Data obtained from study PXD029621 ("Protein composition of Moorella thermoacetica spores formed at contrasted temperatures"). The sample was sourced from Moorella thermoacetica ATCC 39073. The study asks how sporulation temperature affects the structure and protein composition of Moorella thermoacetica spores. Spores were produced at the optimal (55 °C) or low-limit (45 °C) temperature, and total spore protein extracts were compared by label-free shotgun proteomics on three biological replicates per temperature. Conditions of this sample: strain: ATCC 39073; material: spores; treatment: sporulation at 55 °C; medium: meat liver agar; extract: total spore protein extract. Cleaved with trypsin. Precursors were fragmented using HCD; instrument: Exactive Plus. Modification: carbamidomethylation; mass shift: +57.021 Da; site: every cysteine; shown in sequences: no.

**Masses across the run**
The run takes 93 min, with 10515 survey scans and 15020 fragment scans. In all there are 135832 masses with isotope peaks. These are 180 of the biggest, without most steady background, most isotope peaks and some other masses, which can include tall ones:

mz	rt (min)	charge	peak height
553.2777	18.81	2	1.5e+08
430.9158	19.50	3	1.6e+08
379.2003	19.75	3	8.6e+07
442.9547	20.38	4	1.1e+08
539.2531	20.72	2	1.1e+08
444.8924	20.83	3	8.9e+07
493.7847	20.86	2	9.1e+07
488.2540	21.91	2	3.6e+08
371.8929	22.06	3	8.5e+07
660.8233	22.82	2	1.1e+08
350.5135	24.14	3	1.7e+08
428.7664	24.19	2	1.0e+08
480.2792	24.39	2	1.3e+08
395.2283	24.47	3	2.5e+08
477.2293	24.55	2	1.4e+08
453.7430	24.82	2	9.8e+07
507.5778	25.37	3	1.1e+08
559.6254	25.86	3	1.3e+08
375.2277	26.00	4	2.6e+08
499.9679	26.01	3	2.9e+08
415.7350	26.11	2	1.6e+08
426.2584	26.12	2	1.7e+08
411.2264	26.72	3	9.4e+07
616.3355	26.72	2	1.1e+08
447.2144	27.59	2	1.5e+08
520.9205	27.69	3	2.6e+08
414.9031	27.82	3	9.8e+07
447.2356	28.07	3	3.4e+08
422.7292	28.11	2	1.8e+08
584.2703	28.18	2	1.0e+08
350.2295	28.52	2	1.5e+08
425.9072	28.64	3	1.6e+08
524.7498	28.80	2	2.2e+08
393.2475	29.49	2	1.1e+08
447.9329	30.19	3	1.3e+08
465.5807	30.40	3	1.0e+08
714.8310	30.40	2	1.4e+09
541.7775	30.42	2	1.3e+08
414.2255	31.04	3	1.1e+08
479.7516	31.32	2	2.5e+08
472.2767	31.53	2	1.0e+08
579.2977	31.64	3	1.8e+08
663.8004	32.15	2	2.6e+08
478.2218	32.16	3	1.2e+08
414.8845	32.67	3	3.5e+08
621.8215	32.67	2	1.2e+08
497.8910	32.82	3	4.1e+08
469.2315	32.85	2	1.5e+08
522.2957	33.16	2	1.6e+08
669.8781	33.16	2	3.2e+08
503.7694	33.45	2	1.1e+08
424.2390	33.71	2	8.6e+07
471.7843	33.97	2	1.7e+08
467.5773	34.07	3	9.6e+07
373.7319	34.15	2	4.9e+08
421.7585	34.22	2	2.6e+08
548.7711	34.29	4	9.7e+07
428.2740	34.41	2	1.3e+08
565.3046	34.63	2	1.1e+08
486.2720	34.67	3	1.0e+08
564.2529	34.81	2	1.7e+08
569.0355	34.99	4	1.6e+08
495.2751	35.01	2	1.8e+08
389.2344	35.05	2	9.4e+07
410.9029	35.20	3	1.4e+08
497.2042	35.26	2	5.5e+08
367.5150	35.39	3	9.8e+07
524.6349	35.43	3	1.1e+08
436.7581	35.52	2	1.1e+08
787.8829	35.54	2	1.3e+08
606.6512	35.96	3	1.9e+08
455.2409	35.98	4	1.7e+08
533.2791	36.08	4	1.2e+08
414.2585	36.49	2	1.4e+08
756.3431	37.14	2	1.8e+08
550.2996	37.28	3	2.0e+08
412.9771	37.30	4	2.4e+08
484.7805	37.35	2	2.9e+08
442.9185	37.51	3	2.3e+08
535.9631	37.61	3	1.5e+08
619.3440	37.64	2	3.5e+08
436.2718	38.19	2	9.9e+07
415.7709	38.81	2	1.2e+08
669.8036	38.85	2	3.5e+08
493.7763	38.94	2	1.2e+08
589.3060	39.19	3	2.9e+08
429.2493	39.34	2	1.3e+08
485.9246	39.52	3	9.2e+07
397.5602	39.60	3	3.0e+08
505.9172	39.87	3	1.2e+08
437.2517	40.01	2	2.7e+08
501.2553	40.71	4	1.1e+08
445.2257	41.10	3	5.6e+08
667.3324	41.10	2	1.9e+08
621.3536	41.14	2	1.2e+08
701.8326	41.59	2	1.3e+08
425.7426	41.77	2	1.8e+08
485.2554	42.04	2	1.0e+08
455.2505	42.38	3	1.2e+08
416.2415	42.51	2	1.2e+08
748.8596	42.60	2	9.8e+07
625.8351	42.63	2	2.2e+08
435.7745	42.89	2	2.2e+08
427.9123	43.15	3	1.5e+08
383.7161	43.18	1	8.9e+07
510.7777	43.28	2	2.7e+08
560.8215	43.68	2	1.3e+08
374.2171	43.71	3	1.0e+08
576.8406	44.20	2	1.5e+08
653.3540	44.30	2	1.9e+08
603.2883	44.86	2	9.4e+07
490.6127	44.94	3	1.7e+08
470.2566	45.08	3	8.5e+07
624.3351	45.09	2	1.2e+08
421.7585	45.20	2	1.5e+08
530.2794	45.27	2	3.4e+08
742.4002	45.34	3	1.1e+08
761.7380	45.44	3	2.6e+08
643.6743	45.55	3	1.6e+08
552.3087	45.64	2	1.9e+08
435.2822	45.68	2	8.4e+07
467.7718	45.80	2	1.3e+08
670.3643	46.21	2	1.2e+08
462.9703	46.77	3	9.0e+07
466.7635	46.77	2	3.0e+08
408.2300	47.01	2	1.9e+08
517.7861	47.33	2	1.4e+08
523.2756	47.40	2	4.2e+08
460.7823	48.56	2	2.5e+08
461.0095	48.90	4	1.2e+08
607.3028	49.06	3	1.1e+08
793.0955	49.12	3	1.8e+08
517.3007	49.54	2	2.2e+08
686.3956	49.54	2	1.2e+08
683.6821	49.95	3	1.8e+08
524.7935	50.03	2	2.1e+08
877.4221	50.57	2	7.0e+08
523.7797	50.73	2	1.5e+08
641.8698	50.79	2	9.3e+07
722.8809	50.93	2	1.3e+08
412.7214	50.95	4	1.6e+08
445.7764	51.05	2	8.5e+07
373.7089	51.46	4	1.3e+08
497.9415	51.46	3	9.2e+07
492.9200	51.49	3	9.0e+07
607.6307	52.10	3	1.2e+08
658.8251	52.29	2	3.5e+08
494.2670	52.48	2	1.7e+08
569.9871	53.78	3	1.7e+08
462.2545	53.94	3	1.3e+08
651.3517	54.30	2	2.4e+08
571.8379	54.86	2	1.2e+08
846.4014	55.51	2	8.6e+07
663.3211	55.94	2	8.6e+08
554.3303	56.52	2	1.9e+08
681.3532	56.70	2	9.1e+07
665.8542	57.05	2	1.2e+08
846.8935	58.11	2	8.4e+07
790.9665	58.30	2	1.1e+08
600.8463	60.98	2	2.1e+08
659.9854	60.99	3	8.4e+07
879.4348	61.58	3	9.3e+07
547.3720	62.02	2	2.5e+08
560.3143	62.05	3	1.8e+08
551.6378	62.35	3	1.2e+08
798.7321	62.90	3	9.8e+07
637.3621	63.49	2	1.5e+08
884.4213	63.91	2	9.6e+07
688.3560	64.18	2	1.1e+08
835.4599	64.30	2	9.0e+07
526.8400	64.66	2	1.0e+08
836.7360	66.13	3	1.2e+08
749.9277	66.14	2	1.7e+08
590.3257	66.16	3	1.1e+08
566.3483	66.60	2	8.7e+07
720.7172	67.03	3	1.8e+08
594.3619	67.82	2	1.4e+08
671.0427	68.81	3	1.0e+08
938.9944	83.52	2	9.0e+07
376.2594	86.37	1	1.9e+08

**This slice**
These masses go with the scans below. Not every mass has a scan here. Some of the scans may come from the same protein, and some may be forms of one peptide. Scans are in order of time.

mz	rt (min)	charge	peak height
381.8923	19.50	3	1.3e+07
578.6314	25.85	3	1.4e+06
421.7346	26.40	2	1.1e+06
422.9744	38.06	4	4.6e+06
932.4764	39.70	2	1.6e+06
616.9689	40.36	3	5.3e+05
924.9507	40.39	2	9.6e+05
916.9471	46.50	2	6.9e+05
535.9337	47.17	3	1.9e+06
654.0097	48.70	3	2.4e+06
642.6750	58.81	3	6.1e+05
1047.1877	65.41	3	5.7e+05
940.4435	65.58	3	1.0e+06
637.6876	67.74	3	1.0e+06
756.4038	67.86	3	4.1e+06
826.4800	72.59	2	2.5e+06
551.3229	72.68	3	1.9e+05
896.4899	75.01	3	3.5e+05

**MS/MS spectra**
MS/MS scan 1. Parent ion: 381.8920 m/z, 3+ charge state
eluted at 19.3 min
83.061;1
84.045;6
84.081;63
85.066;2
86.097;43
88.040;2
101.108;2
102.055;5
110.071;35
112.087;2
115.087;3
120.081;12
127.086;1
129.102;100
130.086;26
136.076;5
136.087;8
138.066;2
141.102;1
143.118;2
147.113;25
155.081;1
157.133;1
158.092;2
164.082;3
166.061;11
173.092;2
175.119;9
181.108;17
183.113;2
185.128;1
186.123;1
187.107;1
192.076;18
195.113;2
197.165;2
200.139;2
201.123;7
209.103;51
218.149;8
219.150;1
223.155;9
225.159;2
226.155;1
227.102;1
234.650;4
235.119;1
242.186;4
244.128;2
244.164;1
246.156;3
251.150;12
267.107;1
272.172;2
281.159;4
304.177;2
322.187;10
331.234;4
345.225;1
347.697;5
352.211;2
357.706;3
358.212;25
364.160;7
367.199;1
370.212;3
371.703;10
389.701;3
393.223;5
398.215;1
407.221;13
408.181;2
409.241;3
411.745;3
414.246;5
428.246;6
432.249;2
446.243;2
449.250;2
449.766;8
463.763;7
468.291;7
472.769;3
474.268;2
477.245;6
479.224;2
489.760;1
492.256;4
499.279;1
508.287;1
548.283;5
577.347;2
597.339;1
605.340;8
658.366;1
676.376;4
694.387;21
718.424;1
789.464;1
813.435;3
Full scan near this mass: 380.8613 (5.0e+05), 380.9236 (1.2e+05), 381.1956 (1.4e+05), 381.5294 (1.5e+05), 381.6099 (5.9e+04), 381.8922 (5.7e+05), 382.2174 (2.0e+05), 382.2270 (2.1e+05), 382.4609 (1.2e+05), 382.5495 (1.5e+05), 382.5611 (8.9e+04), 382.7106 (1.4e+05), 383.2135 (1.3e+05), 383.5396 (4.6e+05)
Labelled peaks: -
What it could be: no reliable match

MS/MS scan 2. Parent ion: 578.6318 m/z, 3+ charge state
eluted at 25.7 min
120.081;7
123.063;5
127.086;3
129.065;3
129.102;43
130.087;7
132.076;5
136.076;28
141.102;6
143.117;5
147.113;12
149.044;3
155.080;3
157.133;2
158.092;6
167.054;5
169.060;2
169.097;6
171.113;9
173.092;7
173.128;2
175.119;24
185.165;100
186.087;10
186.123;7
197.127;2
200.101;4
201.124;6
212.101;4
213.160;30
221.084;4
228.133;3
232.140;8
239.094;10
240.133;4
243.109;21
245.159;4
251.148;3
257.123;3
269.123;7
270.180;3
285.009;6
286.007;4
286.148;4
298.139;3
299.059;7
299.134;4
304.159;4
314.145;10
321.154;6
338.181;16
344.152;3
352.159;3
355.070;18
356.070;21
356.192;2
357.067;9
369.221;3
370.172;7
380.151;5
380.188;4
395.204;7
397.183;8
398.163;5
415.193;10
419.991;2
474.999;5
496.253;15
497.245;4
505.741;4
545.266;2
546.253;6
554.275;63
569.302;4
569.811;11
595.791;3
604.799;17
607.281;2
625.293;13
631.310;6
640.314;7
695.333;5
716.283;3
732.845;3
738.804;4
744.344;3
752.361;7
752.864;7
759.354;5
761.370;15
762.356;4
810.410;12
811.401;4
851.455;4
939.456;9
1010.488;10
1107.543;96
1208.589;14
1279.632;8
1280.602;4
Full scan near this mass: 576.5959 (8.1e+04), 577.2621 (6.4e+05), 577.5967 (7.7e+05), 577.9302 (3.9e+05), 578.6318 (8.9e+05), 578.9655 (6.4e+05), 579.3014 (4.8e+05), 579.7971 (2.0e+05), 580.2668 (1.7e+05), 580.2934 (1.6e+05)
Labelled peaks:
136.076 → Y immonium
158.092 → a2
169.060 → b2-NH3
175.119 → y1
186.087 → b2
299.134 → y5++
321.154 → y2-NH3
338.181 → y2
356.192 → b4
395.204 → y3
752.361 → b9-NH3
What it could be:
1. GQIGEAAAAALLADSGYR (40%)
2. something unlisted (60%)
From: UPF0102 protein Moth_0988 (Moth_0988, Q2RJT6), if the peptide is right

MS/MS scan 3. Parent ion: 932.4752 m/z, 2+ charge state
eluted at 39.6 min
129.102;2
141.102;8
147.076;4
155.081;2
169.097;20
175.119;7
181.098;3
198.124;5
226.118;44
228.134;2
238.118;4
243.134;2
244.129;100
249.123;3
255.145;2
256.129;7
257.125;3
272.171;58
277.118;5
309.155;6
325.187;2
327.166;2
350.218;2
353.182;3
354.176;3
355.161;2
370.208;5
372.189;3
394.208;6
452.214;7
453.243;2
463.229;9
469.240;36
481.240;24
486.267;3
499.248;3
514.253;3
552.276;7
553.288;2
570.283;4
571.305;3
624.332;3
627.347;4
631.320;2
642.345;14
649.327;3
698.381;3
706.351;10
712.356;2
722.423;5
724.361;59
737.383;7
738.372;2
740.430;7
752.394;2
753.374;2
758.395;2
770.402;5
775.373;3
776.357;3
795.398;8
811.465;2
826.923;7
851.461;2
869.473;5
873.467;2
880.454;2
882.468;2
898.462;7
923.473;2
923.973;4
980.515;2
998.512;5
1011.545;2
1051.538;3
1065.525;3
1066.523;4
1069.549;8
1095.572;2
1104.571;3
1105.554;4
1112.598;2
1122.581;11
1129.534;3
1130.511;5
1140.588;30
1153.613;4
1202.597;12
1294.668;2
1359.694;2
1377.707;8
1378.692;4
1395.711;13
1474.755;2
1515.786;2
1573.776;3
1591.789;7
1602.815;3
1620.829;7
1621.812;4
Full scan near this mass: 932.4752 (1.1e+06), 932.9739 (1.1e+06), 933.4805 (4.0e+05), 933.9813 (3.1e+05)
Labelled peaks:
141.102 → internal AP-CO
147.076 → y2
155.081 → internal PG
169.097 → internal AP
226.118 → y3-H2O
238.118 → internal PGT-H2O
243.134 → b2
244.129 → y3
256.129 → internal PGT
257.125 → internal GAQ
309.155 → internal TPQ-H2O
327.166 → internal TPQ
353.182 → b4-H2O
354.176 → y4-H2O
355.161 → y4-NH3
370.208 → internal LGAQ
372.189 → y4
394.208 → internal PQPA
452.214 → y5-NH3
469.240 → y5
481.240 → b5-H2O
499.248 → b5
552.276 → y6-H2O
570.283 → y6
627.347 → b6
706.351 → y8-H2O
722.423 → b7-H2O
724.361 → y8
738.372 → b15-NH3++
740.430 → b7
795.398 → y9
851.461 → b8-H2O
869.473 → b8
923.473 → p-H2O++
923.973 → p-NH3++
980.515 → b9-H2O
998.512 → b9
1051.538 → b10-H2O
1069.549 → b10
1112.598 → a11
1122.581 → b11-H2O
1140.588 → b11
1294.668 → b13
1377.707 → b14-H2O
1378.692 → b14-NH3
1395.711 → b14
1474.755 → b15-H2O
1602.815 → b16-H2O
1620.829 → b16
1621.812 → y17
What it could be:
1. ELGAQKLEEAAPGTPQPAG (99%)
From: 4Fe-4S ferredoxin, iron-sulfur binding protein (Moth_1885, Q2RHA4)

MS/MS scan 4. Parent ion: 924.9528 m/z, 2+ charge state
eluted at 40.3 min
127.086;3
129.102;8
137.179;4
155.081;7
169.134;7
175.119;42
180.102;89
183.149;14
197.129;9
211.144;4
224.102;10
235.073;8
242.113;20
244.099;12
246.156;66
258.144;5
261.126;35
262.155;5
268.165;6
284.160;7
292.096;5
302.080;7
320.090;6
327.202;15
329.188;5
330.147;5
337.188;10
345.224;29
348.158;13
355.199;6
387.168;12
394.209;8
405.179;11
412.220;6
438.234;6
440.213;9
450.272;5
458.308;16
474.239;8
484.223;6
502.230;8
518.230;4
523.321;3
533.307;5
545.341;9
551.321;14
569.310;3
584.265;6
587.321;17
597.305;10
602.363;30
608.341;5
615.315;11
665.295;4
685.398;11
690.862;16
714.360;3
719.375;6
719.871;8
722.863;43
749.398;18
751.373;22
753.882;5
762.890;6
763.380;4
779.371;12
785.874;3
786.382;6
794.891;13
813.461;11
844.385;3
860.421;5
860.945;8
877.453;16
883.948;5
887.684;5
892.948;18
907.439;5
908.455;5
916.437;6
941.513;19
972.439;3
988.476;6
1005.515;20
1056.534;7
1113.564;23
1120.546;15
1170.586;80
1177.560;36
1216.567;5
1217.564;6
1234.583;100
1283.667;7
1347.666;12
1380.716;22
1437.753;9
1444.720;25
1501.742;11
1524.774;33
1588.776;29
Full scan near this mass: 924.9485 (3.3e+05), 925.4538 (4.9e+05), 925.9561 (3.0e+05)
Labelled peaks:
127.086 → internal GP-CO
155.081 → internal GP
175.119 → y1
183.149 → internal PL-CO
197.129 → b2-CH4SO
211.144 → internal PL
224.102 → internal SGP-H2O
235.073 → internal M(ox)S
242.113 → internal SGP
246.156 → y2
258.144 → internal GSL
261.126 → b2
268.165 → internal GPL
284.160 → b3-CH4SO
292.096 → internal M(ox)SG
330.147 → b3-H2O
345.224 → y3
348.158 → b3
355.199 → internal SGPL
387.168 → b4-H2O
405.179 → b4
438.234 → b5-CH4SO
440.213 → internal PLGGD
458.308 → y4
474.239 → a5
484.223 → b5-H2O
502.230 → b5
545.341 → y5
551.321 → b6-CH4SO
587.321 → a6
597.305 → b6-H2O
602.363 → y6
608.341 → b7-CH4SO
615.315 → b6
685.398 → y7-CH4SO
690.862 → y14-CH4SO++
719.375 → y15-CH4SO++
719.871 → y15-CH4SO++ iso1
722.863 → y14++
749.398 → y7
751.373 → y15++
762.890 → y16-CH4SO++
786.382 → y16-NH3++
794.891 → y16++
813.461 → y8-CH4SO
844.385 → b9
860.421 → y8-NH3
877.453 → y8
892.948 → p-CH4SO++
916.437 → p-NH3++
941.513 → y9-CH4SO
972.439 → b10
1005.515 → y9
1113.564 → y11-CH4SO
1120.546 → y10
1170.586 → y12-CH4SO
1177.560 → y11
1216.567 → y12-H2O
1217.564 → y12-NH3
1234.583 → y12
1283.667 → y13-CH4SO
1347.666 → y13
1380.716 → y14-CH4SO
1444.720 → y14
1501.742 → y15
1524.774 → y16-CH4SO
1588.776 → y16
What it could be:
1. LM(ox)SGPLGGDQQM(ox)GSLVAR (99%)
From: Methylglyoxal synthase (mgsA, Q2RJ00)

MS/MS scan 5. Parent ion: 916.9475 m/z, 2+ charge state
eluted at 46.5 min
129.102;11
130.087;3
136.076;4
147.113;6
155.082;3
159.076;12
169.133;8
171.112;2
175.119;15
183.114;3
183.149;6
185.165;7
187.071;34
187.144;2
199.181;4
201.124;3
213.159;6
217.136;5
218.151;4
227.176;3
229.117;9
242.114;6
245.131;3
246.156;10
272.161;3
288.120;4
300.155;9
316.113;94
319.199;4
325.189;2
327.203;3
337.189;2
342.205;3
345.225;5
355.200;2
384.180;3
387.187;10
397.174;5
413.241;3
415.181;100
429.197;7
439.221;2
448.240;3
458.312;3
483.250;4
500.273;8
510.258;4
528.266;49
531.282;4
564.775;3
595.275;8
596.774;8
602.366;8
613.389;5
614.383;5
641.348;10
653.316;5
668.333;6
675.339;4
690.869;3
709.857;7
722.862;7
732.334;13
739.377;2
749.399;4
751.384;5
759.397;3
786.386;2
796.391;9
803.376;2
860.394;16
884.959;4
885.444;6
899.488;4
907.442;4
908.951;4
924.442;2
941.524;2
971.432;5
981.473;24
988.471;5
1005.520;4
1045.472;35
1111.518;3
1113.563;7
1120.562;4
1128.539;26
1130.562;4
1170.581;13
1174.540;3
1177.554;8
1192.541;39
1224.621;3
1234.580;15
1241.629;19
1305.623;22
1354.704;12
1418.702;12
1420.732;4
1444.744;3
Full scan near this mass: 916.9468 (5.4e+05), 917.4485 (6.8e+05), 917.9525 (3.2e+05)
Relative to scan 4, this peptide measures about 16.01 Da lighter. Recurring here: scan 4's y7, y9, y10, y11, y12, y14, y14++ and y15++.
Labelled peaks:
175.119 → y1
217.136 → a2
245.131 → b2
246.156 → y2
345.225 → y3
458.312 → y4
602.366 → y6
690.869 → y14-CH4SO++
722.862 → y14++
749.399 → y7
751.384 → y15++
786.386 → y16-NH3++
884.959 → p-CH4SO++
988.471 → y9-NH3
1005.520 → y9
1113.563 → y11-CH4SO
1120.562 → y10
1170.581 → y12-CH4SO
1177.554 → y11
1234.580 → y12
1444.744 → y14
What it could be:
1. LMSGPLGGDQQM(ox)GSLVAR (90%)
From: Methylglyoxal synthase (mgsA, Q2RJ00)

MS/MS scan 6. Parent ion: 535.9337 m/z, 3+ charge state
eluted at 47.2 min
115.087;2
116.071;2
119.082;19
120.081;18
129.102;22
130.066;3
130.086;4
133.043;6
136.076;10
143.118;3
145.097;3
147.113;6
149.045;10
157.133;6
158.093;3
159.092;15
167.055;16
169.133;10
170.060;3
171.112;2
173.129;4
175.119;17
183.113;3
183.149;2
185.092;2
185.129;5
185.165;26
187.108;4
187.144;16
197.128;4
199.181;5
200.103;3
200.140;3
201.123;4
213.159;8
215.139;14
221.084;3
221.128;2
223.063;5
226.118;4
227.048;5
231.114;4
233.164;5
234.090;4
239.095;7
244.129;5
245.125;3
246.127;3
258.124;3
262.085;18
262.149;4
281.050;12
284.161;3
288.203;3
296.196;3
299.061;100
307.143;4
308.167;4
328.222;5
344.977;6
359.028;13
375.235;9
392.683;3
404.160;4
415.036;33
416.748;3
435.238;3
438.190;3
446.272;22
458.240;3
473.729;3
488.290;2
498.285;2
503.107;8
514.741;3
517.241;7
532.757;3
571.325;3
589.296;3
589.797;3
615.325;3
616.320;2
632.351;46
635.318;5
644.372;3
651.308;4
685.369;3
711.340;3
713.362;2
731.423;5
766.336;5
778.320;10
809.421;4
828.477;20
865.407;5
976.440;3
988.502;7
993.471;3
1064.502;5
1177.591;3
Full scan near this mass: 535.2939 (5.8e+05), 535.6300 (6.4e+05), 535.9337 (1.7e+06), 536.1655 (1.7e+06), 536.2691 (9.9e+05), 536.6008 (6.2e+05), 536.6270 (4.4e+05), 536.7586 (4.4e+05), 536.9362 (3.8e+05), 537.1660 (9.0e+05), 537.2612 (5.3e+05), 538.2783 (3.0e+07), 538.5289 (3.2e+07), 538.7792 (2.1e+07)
Labelled peaks:
133.043 → C(cam) immonium
158.093 → y1-NH3
159.092 → W immonium
175.119 → y1
234.090 → a2
245.125 → y2-NH3
262.085 → b2
262.149 → y2
308.167 → y5-NH3++
375.235 → y3
404.160 → internal DKC
438.190 → b7++
446.272 → y4
458.240 → internal WALS
517.241 → internal CIDK
615.325 → y5-NH3
616.320 → y10++
632.351 → y5
731.423 → y6
778.320 → b6
828.477 → y7
988.502 → y8
What it could be:
1. TCIDKCPVWALSR (99%)
From: 4Fe-4S ferredoxin, iron-sulfur binding protein (Moth_1885, Q2RHA4)

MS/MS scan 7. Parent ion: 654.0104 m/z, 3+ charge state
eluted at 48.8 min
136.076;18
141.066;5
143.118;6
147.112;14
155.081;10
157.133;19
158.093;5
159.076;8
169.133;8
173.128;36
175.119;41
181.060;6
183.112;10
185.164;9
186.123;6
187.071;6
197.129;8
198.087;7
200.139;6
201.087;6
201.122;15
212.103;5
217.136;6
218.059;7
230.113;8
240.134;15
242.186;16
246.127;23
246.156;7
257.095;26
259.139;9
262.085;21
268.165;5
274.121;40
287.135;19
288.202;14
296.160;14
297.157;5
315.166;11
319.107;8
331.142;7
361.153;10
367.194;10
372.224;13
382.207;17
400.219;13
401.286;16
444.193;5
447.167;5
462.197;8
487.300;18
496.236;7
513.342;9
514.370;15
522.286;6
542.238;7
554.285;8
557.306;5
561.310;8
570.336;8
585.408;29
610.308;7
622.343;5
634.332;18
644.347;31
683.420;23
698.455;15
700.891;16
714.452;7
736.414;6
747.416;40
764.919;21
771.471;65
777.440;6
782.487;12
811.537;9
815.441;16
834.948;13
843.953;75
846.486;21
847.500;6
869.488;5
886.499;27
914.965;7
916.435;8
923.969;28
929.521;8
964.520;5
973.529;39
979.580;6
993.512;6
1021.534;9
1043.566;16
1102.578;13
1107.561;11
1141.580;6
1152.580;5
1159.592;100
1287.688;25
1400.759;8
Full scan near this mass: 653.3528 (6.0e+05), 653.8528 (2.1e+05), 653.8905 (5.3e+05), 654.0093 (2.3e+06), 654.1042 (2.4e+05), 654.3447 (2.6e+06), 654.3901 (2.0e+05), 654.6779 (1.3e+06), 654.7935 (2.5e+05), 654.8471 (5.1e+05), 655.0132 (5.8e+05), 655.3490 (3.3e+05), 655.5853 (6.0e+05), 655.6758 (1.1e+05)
Labelled peaks:
141.066 → internal GT-H2O
158.093 → y1-NH3
159.076 → internal GT
175.119 → y1
186.123 → internal KG
187.071 → internal GE
201.087 → internal EA
212.103 → internal TGA-H2O
218.059 → internal CG
230.113 → internal TGA
242.186 → internal LK
246.127 → a2
274.121 → b2
287.135 → internal GTGA
288.202 → y2
297.157 → internal KGE-H2O
315.166 → internal KGE
319.107 → internal CGT
331.142 → b3
401.286 → y3
514.370 → y4
542.238 → b6-H2O
585.408 → y5
644.347 → y12++
700.891 → y13++
714.452 → y6
736.414 → y14++
764.919 → y15++
771.471 → y7
815.441 → y16++
834.948 → y17-H2O++
843.953 → y17++
886.499 → y8
914.965 → y18-H2O++
923.969 → y18++
973.529 → y9
1102.578 → y10
1141.580 → y11-H2O
1159.592 → y11
1287.688 → y12
What it could be:
1. LCGTGALKGESDGEALILR (99%)
From: 4Fe-4S ferredoxin, iron-sulfur binding protein (Moth_1885, Q2RHA4)

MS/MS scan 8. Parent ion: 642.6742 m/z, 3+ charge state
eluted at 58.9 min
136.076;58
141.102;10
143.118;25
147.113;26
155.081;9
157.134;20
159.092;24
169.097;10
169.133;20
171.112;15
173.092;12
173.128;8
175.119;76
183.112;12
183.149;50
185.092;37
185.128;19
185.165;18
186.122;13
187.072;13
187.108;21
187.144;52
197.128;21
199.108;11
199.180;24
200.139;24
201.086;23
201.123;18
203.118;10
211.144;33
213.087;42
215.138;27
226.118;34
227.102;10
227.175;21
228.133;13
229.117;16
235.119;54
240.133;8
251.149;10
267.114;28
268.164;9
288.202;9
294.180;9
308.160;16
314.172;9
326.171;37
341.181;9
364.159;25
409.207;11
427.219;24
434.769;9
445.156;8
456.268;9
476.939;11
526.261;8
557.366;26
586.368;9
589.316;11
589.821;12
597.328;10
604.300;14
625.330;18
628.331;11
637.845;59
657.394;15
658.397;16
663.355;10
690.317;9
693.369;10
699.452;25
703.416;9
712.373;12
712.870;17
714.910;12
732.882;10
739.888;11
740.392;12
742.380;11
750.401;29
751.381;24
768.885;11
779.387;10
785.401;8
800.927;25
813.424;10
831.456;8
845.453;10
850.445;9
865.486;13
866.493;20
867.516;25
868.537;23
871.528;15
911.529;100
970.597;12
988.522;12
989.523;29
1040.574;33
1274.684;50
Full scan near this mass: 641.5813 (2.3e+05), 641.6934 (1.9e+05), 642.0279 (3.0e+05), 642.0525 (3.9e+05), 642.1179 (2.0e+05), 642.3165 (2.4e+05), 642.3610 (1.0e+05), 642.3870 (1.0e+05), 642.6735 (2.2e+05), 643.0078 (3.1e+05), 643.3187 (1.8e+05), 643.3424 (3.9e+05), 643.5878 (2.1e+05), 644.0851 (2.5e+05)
Labelled peaks:
175.119 → y1
185.092 → a2
213.087 → b2
288.202 → y2
308.160 → b3-H2O
326.171 → b3
364.159 → internal PHE
409.207 → b4-H2O
427.219 → b4
456.268 → y8++
586.368 → y5
589.316 → y10++
589.821 → y10++ iso1
637.845 → y11++
699.452 → y6
750.401 → y13++
800.927 → y14++
911.529 → y8
1040.574 → y9
1274.684 → y11
What it could be:
1. DPLTPQPHEPDINALLR (99%)
From: Methylglyoxal synthase (mgsA, Q2RJ00)

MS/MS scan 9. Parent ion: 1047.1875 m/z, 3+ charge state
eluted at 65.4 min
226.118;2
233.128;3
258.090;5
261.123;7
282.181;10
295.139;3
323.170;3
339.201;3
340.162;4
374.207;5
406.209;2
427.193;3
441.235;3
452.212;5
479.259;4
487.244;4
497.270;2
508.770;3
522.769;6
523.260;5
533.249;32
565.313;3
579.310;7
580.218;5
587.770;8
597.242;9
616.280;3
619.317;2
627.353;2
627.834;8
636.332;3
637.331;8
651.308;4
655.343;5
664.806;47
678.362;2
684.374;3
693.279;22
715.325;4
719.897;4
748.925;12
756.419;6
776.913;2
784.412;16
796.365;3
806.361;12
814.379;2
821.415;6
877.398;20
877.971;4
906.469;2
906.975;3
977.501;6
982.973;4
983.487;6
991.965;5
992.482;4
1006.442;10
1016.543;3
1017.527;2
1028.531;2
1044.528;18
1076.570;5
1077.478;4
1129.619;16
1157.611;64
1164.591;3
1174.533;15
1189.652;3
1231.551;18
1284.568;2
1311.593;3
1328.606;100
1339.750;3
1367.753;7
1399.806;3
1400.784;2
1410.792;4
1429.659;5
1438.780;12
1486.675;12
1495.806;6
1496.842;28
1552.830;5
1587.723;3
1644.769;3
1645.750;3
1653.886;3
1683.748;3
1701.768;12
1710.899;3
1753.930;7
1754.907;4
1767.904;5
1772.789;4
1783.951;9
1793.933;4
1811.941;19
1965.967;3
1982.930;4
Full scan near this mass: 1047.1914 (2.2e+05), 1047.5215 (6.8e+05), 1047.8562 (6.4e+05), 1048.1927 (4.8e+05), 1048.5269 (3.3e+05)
Labelled peaks:
226.118 → internal GPA
233.128 → internal PY-CO
258.090 → internal CP
261.123 → internal PY
282.181 → internal PLA
323.170 → internal PGPA
339.201 → internal PLAG
374.207 → internal LPY
441.235 → b8++
452.212 → internal PGPAE
487.244 → b4
497.270 → internal PLAGGT
522.769 → b9++
533.249 → y4
579.310 → b10++
587.770 → y10++
616.280 → y11++
619.317 → b11-NH3++
627.834 → b11++
664.806 → y12++
684.374 → b12++
693.279 → y5
715.325 → y13++
719.897 → b13++
756.419 → a7
776.913 → b15++
784.412 → b7
806.361 → y6
877.398 → y7
906.469 → b18++
906.975 → b18++ iso1
982.973 → y20-H2O++
991.965 → y20++
1006.442 → y8
1044.528 → b9
1077.478 → y9
1129.619 → a10
1157.611 → b10
1174.533 → y10
1231.551 → y11
1328.606 → y12
1339.750 → a12
1367.753 → b12
1410.792 → a13
1429.659 → y13
1438.780 → b13
1486.675 → y14
1495.806 → b14
1552.830 → b15
1587.723 → y15
1653.886 → b16
1683.748 → y17-H2O
1701.768 → y17
1710.899 → b17
1772.789 → y18
1783.951 → a18
1793.933 → b18-H2O
1811.941 → b18
1982.930 → y20
What it could be:
1. ICGRPSLPYLPLAGGTGTPGPAEALCPTCR (99%)
From: 4Fe-4S ferredoxin, iron-sulfur binding protein (Moth_1885, Q2RHA4)

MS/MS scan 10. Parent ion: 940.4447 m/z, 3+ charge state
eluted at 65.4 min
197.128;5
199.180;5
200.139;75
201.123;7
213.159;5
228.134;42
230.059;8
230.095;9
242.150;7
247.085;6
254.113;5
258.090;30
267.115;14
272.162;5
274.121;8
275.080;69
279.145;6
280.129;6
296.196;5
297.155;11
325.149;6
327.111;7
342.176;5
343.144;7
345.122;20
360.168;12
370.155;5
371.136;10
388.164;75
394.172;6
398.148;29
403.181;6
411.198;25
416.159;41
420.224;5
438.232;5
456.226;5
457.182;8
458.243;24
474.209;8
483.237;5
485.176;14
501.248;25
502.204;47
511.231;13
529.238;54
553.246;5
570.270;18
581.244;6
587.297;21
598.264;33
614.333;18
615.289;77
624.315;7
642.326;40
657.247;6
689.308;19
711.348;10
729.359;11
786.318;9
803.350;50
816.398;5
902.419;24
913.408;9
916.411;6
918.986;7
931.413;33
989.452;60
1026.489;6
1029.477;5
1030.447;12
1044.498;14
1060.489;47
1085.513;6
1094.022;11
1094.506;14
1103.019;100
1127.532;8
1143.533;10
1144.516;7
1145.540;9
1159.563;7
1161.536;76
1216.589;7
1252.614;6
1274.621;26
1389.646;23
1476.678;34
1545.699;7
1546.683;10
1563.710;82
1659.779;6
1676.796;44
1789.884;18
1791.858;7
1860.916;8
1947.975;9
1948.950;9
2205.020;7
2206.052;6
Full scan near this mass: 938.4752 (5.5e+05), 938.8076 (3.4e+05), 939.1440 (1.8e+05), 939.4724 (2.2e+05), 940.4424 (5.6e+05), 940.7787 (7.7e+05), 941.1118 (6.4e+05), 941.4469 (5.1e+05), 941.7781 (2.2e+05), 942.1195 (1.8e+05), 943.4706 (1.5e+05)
Labelled peaks: -
What it could be: unidentified

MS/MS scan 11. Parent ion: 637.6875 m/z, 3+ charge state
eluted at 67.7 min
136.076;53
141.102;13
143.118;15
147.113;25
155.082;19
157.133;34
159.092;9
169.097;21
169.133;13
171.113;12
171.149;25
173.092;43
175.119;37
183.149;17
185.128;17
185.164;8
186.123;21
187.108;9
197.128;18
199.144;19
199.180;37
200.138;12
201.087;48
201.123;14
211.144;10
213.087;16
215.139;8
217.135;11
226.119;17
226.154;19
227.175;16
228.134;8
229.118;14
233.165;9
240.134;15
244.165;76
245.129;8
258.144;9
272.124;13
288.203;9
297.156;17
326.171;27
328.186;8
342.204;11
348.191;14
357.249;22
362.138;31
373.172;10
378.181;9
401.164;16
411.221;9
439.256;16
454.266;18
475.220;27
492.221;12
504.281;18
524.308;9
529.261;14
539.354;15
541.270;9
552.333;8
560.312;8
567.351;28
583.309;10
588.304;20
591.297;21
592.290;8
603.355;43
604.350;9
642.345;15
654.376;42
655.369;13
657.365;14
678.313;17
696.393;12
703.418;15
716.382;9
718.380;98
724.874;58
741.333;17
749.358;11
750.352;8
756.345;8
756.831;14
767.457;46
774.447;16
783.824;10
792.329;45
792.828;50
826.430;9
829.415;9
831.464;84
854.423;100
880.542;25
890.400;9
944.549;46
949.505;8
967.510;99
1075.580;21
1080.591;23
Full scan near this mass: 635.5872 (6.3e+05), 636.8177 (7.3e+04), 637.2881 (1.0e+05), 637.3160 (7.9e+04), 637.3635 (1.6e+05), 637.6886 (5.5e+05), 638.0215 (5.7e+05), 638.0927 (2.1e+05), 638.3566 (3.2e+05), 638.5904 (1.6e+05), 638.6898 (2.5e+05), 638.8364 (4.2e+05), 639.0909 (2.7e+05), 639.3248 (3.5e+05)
Labelled peaks:
147.113 → y1
173.092 → a2
201.087 → b2
226.154 → y2-H2O
244.165 → y2
272.124 → b3
326.171 → internal PDL
328.186 → internal LDV
342.204 → internal DLI
357.249 → y3
362.138 → internal DVM(ox)
373.172 → a4
401.164 → b4
439.256 → internal PDLI
454.266 → internal KPDL
475.220 → internal LDVM(ox)
504.281 → y4
529.261 → b5
539.354 → y5-CH4SO
603.355 → y5
718.380 → y6
826.430 → a8
831.464 → y7
854.423 → b8
944.549 → y8
949.505 → b9-H2O
967.510 → b9
1080.591 → b10
What it could be:
1. AEAEKPDLIILDVM(ox)LPK (99%)
From: Stage 0 sporulation protein A homolog (Moth_0070, Q2RMD0)

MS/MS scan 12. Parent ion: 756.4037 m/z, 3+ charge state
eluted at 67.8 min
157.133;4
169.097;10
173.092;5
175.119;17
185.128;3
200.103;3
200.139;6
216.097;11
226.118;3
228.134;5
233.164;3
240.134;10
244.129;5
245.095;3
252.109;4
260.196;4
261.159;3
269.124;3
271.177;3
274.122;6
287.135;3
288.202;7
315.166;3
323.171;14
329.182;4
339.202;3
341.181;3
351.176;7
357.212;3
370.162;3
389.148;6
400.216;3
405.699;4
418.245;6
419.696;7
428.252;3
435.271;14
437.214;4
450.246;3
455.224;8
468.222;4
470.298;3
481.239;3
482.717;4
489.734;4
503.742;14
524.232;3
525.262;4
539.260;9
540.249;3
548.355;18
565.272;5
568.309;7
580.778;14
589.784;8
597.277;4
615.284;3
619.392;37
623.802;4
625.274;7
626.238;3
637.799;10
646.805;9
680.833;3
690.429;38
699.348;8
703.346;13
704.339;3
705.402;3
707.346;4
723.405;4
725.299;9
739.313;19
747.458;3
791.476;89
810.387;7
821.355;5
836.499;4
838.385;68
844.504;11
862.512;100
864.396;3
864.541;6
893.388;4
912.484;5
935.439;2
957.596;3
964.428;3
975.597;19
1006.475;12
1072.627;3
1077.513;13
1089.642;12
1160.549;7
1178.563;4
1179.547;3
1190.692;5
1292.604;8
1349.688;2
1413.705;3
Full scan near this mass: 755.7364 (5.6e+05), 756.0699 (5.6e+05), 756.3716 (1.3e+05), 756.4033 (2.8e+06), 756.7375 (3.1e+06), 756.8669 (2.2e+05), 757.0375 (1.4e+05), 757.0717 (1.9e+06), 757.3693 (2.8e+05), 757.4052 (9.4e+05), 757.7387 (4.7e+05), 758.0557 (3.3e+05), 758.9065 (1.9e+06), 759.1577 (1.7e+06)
Labelled peaks:
157.133 → internal LA-CO
169.097 → internal PA
173.092 → internal AT
175.119 → y1
185.128 → internal LA
200.139 → internal NL-CO
216.097 → internal TN
226.118 → internal AAT-H2O
228.134 → internal NL
233.164 → internal IF-CO
240.134 → internal PAA
244.129 → internal AAT
252.109 → internal HN
261.159 → internal IF
269.124 → internal ATN-H2O
271.177 → y2-NH3
274.122 → b2
287.135 → internal ATN
288.202 → y2
315.166 → internal ATAA
329.182 → internal TNL
339.202 → internal VPAA
341.181 → internal PAAT
351.176 → internal VHN
357.212 → internal LATA
370.162 → b6++
389.148 → b3
400.216 → internal ATNL
418.245 → y3-NH3
419.696 → b7++
435.271 → y3
450.246 → internal VHNV
455.224 → internal PAATN
468.222 → b8++
503.742 → b9++
539.260 → b10++
548.355 → y4
568.309 → internal PAATNL
580.778 → b11-H2O++
589.784 → b11++
597.277 → a5
619.392 → y5
625.274 → b5
637.799 → b12-H2O++
646.805 → b12++
690.429 → y6
703.346 → b13++
739.313 → b6
791.476 → y7
810.387 → a7
821.355 → b7-NH3
838.385 → b7
844.504 → y8-H2O
862.512 → y8
935.439 → b8
975.597 → y9
1006.475 → b9
1077.513 → b10
1089.642 → y10
1160.549 → b11-H2O
1178.563 → b11
1190.692 → y11
1292.604 → b12
What it could be:
1. ICDVHNVPAATNLATAAIFLR (99%)
From: Methylglyoxal synthase (mgsA, Q2RJ00)

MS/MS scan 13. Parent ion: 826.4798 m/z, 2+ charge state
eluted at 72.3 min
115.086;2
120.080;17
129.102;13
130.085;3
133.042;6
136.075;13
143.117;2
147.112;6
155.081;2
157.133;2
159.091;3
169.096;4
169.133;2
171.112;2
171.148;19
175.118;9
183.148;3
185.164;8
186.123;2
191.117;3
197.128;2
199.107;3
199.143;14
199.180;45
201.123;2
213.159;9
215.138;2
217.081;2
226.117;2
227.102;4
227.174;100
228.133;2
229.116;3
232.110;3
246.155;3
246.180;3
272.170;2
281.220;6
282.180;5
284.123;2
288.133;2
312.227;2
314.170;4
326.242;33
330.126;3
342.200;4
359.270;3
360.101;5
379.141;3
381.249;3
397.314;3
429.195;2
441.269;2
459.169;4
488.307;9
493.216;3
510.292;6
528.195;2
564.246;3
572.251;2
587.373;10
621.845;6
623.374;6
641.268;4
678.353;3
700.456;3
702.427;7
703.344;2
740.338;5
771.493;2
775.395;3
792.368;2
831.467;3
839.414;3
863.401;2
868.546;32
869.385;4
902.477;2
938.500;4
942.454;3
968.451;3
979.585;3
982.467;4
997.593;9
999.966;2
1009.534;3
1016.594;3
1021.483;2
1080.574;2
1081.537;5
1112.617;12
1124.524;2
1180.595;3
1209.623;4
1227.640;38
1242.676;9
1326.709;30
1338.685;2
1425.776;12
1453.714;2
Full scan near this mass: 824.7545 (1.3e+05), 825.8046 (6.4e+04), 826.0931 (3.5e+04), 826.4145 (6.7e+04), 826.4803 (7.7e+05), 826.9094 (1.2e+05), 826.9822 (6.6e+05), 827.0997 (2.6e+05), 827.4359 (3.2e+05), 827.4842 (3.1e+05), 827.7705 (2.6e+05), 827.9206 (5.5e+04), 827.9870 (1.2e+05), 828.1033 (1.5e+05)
Labelled peaks:
129.102 → y1-H2O
130.085 → y1-NH3
147.112 → y1
169.096 → internal PA
171.148 → internal VV-CO
185.164 → internal LV-CO
199.107 → internal EP-CO
199.143 → internal VV
199.180 → a2
201.123 → internal VE-CO
213.159 → internal LV
227.102 → internal EP
227.174 → b2
229.116 → internal VE
246.180 → y2
282.180 → internal PAI
312.227 → internal LVV
314.170 → internal VVD
326.242 → b3
330.126 → internal VDD
342.200 → internal IVE
360.101 → internal DDE
381.249 → internal PAIV
429.195 → internal VVDD
441.269 → internal VELV
459.169 → internal VDDE
488.307 → y4
510.292 → internal PAIVE
587.373 → y5
623.374 → internal PAIVEL
700.456 → y6
771.493 → y7
868.546 → y8
979.585 → y9-H2O
997.593 → y9
1112.617 → y10
1209.623 → y11-H2O
1227.640 → y11
1326.709 → y12
1425.776 → y13
What it could be:
1. ILVVDDEPAIVELVK (99%)
From: Stage 0 sporulation protein A homolog (Moth_0070, Q2RMD0)
Probably co-isolated: TDFDKIFEGAIPEGKEPVALFR/3 at m/z 827.10, with y1 175.118, b2 217.081, y6 702.427, y7 831.467, b10 1124.524, y11 1242.676

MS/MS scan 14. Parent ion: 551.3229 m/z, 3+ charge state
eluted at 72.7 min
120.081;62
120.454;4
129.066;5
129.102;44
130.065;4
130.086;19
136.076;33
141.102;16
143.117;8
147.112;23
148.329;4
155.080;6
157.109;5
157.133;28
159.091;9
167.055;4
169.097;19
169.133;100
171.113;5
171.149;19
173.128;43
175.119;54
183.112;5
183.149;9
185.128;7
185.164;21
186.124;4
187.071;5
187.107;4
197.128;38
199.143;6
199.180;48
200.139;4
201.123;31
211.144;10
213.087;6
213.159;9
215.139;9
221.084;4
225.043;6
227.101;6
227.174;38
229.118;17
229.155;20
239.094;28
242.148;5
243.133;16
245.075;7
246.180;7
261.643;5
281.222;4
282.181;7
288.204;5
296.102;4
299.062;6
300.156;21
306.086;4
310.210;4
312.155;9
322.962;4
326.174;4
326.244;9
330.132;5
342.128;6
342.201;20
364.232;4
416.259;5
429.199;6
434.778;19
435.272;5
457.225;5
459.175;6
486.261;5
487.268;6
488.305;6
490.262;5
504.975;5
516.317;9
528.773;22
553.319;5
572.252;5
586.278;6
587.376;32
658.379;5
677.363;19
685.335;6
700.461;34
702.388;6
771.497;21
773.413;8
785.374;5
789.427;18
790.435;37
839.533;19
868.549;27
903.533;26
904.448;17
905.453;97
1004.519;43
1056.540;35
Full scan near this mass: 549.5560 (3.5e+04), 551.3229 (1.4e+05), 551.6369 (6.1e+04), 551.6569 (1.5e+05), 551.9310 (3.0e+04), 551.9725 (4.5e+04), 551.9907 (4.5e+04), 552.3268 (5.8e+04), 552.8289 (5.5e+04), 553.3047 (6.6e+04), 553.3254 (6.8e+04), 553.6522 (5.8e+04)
The same neutral mass as scan 13, at another charge and at about the same time. Shared peaks include scan 13's b3, y1, y2, y4, y5, y6, y7 and y8.
Labelled peaks:
129.102 → y1-H2O
130.086 → y1-NH3
147.112 → y1
199.180 → a2
227.174 → b2
229.155 → y2-NH3
246.180 → y2
326.244 → b3
434.778 → y8++
488.305 → y4
587.376 → y5
700.461 → y6
771.497 → y7
868.549 → y8
What it could be:
1. ILVVDDEPAIVELVK (99%)
From: Stage 0 sporulation protein A homolog (Moth_0070, Q2RMD0)

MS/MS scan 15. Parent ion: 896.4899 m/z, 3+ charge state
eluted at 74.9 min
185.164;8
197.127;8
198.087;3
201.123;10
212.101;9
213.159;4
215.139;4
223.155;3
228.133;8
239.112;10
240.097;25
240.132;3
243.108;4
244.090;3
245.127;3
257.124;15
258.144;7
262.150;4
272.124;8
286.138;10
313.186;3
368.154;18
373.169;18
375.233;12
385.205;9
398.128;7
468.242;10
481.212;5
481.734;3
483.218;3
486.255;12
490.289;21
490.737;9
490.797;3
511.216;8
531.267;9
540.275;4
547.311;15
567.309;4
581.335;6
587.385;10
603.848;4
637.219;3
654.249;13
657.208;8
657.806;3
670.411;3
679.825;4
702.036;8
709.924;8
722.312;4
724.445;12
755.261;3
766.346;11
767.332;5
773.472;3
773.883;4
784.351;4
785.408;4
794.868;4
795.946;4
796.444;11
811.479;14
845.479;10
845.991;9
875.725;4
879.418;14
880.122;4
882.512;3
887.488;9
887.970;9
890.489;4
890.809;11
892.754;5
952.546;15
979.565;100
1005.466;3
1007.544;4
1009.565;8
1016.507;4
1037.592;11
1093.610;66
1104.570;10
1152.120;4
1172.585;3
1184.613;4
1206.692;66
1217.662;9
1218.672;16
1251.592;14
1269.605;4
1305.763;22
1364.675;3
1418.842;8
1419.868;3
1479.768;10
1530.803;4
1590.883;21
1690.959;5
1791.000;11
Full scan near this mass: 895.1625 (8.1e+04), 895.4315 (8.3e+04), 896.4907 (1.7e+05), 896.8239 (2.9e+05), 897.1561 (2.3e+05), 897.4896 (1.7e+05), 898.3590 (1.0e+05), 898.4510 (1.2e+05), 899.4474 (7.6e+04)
Labelled peaks:
185.164 → internal LV-CO
197.127 → internal IT-H2O
201.123 → internal TV
212.101 → internal NP
213.159 → internal LV
215.139 → internal IT
228.133 → internal IN
239.112 → b2-H2O
240.097 → b2-NH3
240.132 → internal TVG-H2O
243.108 → internal QN
257.124 → b2
258.144 → internal TVG
272.124 → internal VGD
286.138 → internal DGI
368.154 → b3-NH3
373.169 → internal TVGD
375.233 → y3
385.205 → internal VGDL
481.212 → b4-H2O
490.289 → y9++
547.311 → y10++
587.385 → y5
603.848 → y11++
654.249 → b6-NH3
709.924 → y13++
724.445 → y6
766.346 → b7-H2O
767.332 → b7-NH3
784.351 → b7
795.946 → y15++
811.479 → y7
845.479 → y16++
879.418 → b8-H2O
882.512 → y8
887.488 → y17-NH3++
890.489 → p-H2O+++
890.809 → p-NH3+++
952.546 → y18++
979.565 → y9
1037.592 → y20++
1093.610 → y10
1152.120 → y22++
1206.692 → y11
1251.592 → b12-H2O
1269.605 → b12
1305.763 → y12
1364.675 → b13-H2O
1418.842 → y13
1590.883 → y15
1791.000 → y17
What it could be:
1. QQQNDGIITVGDLVINPASHLVTVR (99%)
From: Stage 0 sporulation protein A homolog (Moth_0070, Q2RMD0)

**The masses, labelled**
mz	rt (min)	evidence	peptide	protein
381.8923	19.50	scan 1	not assigned	-
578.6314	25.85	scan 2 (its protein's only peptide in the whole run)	GQIGEAAAAALLADSGYR (only a guess)	Moth_0988, if the peptide is right (rests on one peptide)
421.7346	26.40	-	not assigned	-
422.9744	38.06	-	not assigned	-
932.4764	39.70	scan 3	ELGAQKLEEAAPGTPQPAG	4Fe-4S ferredoxin, iron-sulfur binding protein (Q2RHA4)
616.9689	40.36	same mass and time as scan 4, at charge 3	LM(ox)SGPLGGDQQM(ox)GSLVAR	mgsA
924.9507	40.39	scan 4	LM(ox)SGPLGGDQQM(ox)GSLVAR	mgsA
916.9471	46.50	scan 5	LMSGPLGGDQQM(ox)GSLVAR	mgsA
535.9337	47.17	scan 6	TCIDKCPVWALSR	4Fe-4S ferredoxin, iron-sulfur binding protein (Q2RHA4)
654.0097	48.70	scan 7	LCGTGALKGESDGEALILR	4Fe-4S ferredoxin, iron-sulfur binding protein (Q2RHA4)
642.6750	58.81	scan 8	DPLTPQPHEPDINALLR	mgsA
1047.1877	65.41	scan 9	ICGRPSLPYLPLAGGTGTPGPAEALCPTCR	4Fe-4S ferredoxin, iron-sulfur binding protein (Q2RHA4)
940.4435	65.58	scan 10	not assigned	-
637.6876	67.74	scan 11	AEAEKPDLIILDVM(ox)LPK	Stage 0 sporulation protein A homolog (Q2RMD0)
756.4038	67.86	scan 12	ICDVHNVPAATNLATAAIFLR	mgsA
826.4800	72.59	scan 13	ILVVDDEPAIVELVK	Stage 0 sporulation protein A homolog (Q2RMD0)
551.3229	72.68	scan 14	ILVVDDEPAIVELVK	Stage 0 sporulation protein A homolog (Q2RMD0)
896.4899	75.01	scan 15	QQQNDGIITVGDLVINPASHLVTVR	Stage 0 sporulation protein A homolog (Q2RMD0)

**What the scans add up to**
- Scans 3, 6, 7 and 9: 4 peptides of 4Fe-4S ferredoxin, iron-sulfur binding protein (Moth_1885, Q2RHA4). These scans cover residues 23-41, 53-65, 83-112 and 114-132 of its 133 residues.
- Scans 4, 5, 8 and 12: 3 peptides of Methylglyoxal synthase (mgsA, Q2RJ00). These scans cover residues 52-69 and 80-117 of its 128 residues.
- Scans 11, 13, 14 and 15: 3 peptides of Stage 0 sporulation protein A homolog (Moth_0070, Q2RMD0). These scans cover residues 7-21, 44-60 and 126-150 of its 229 residues.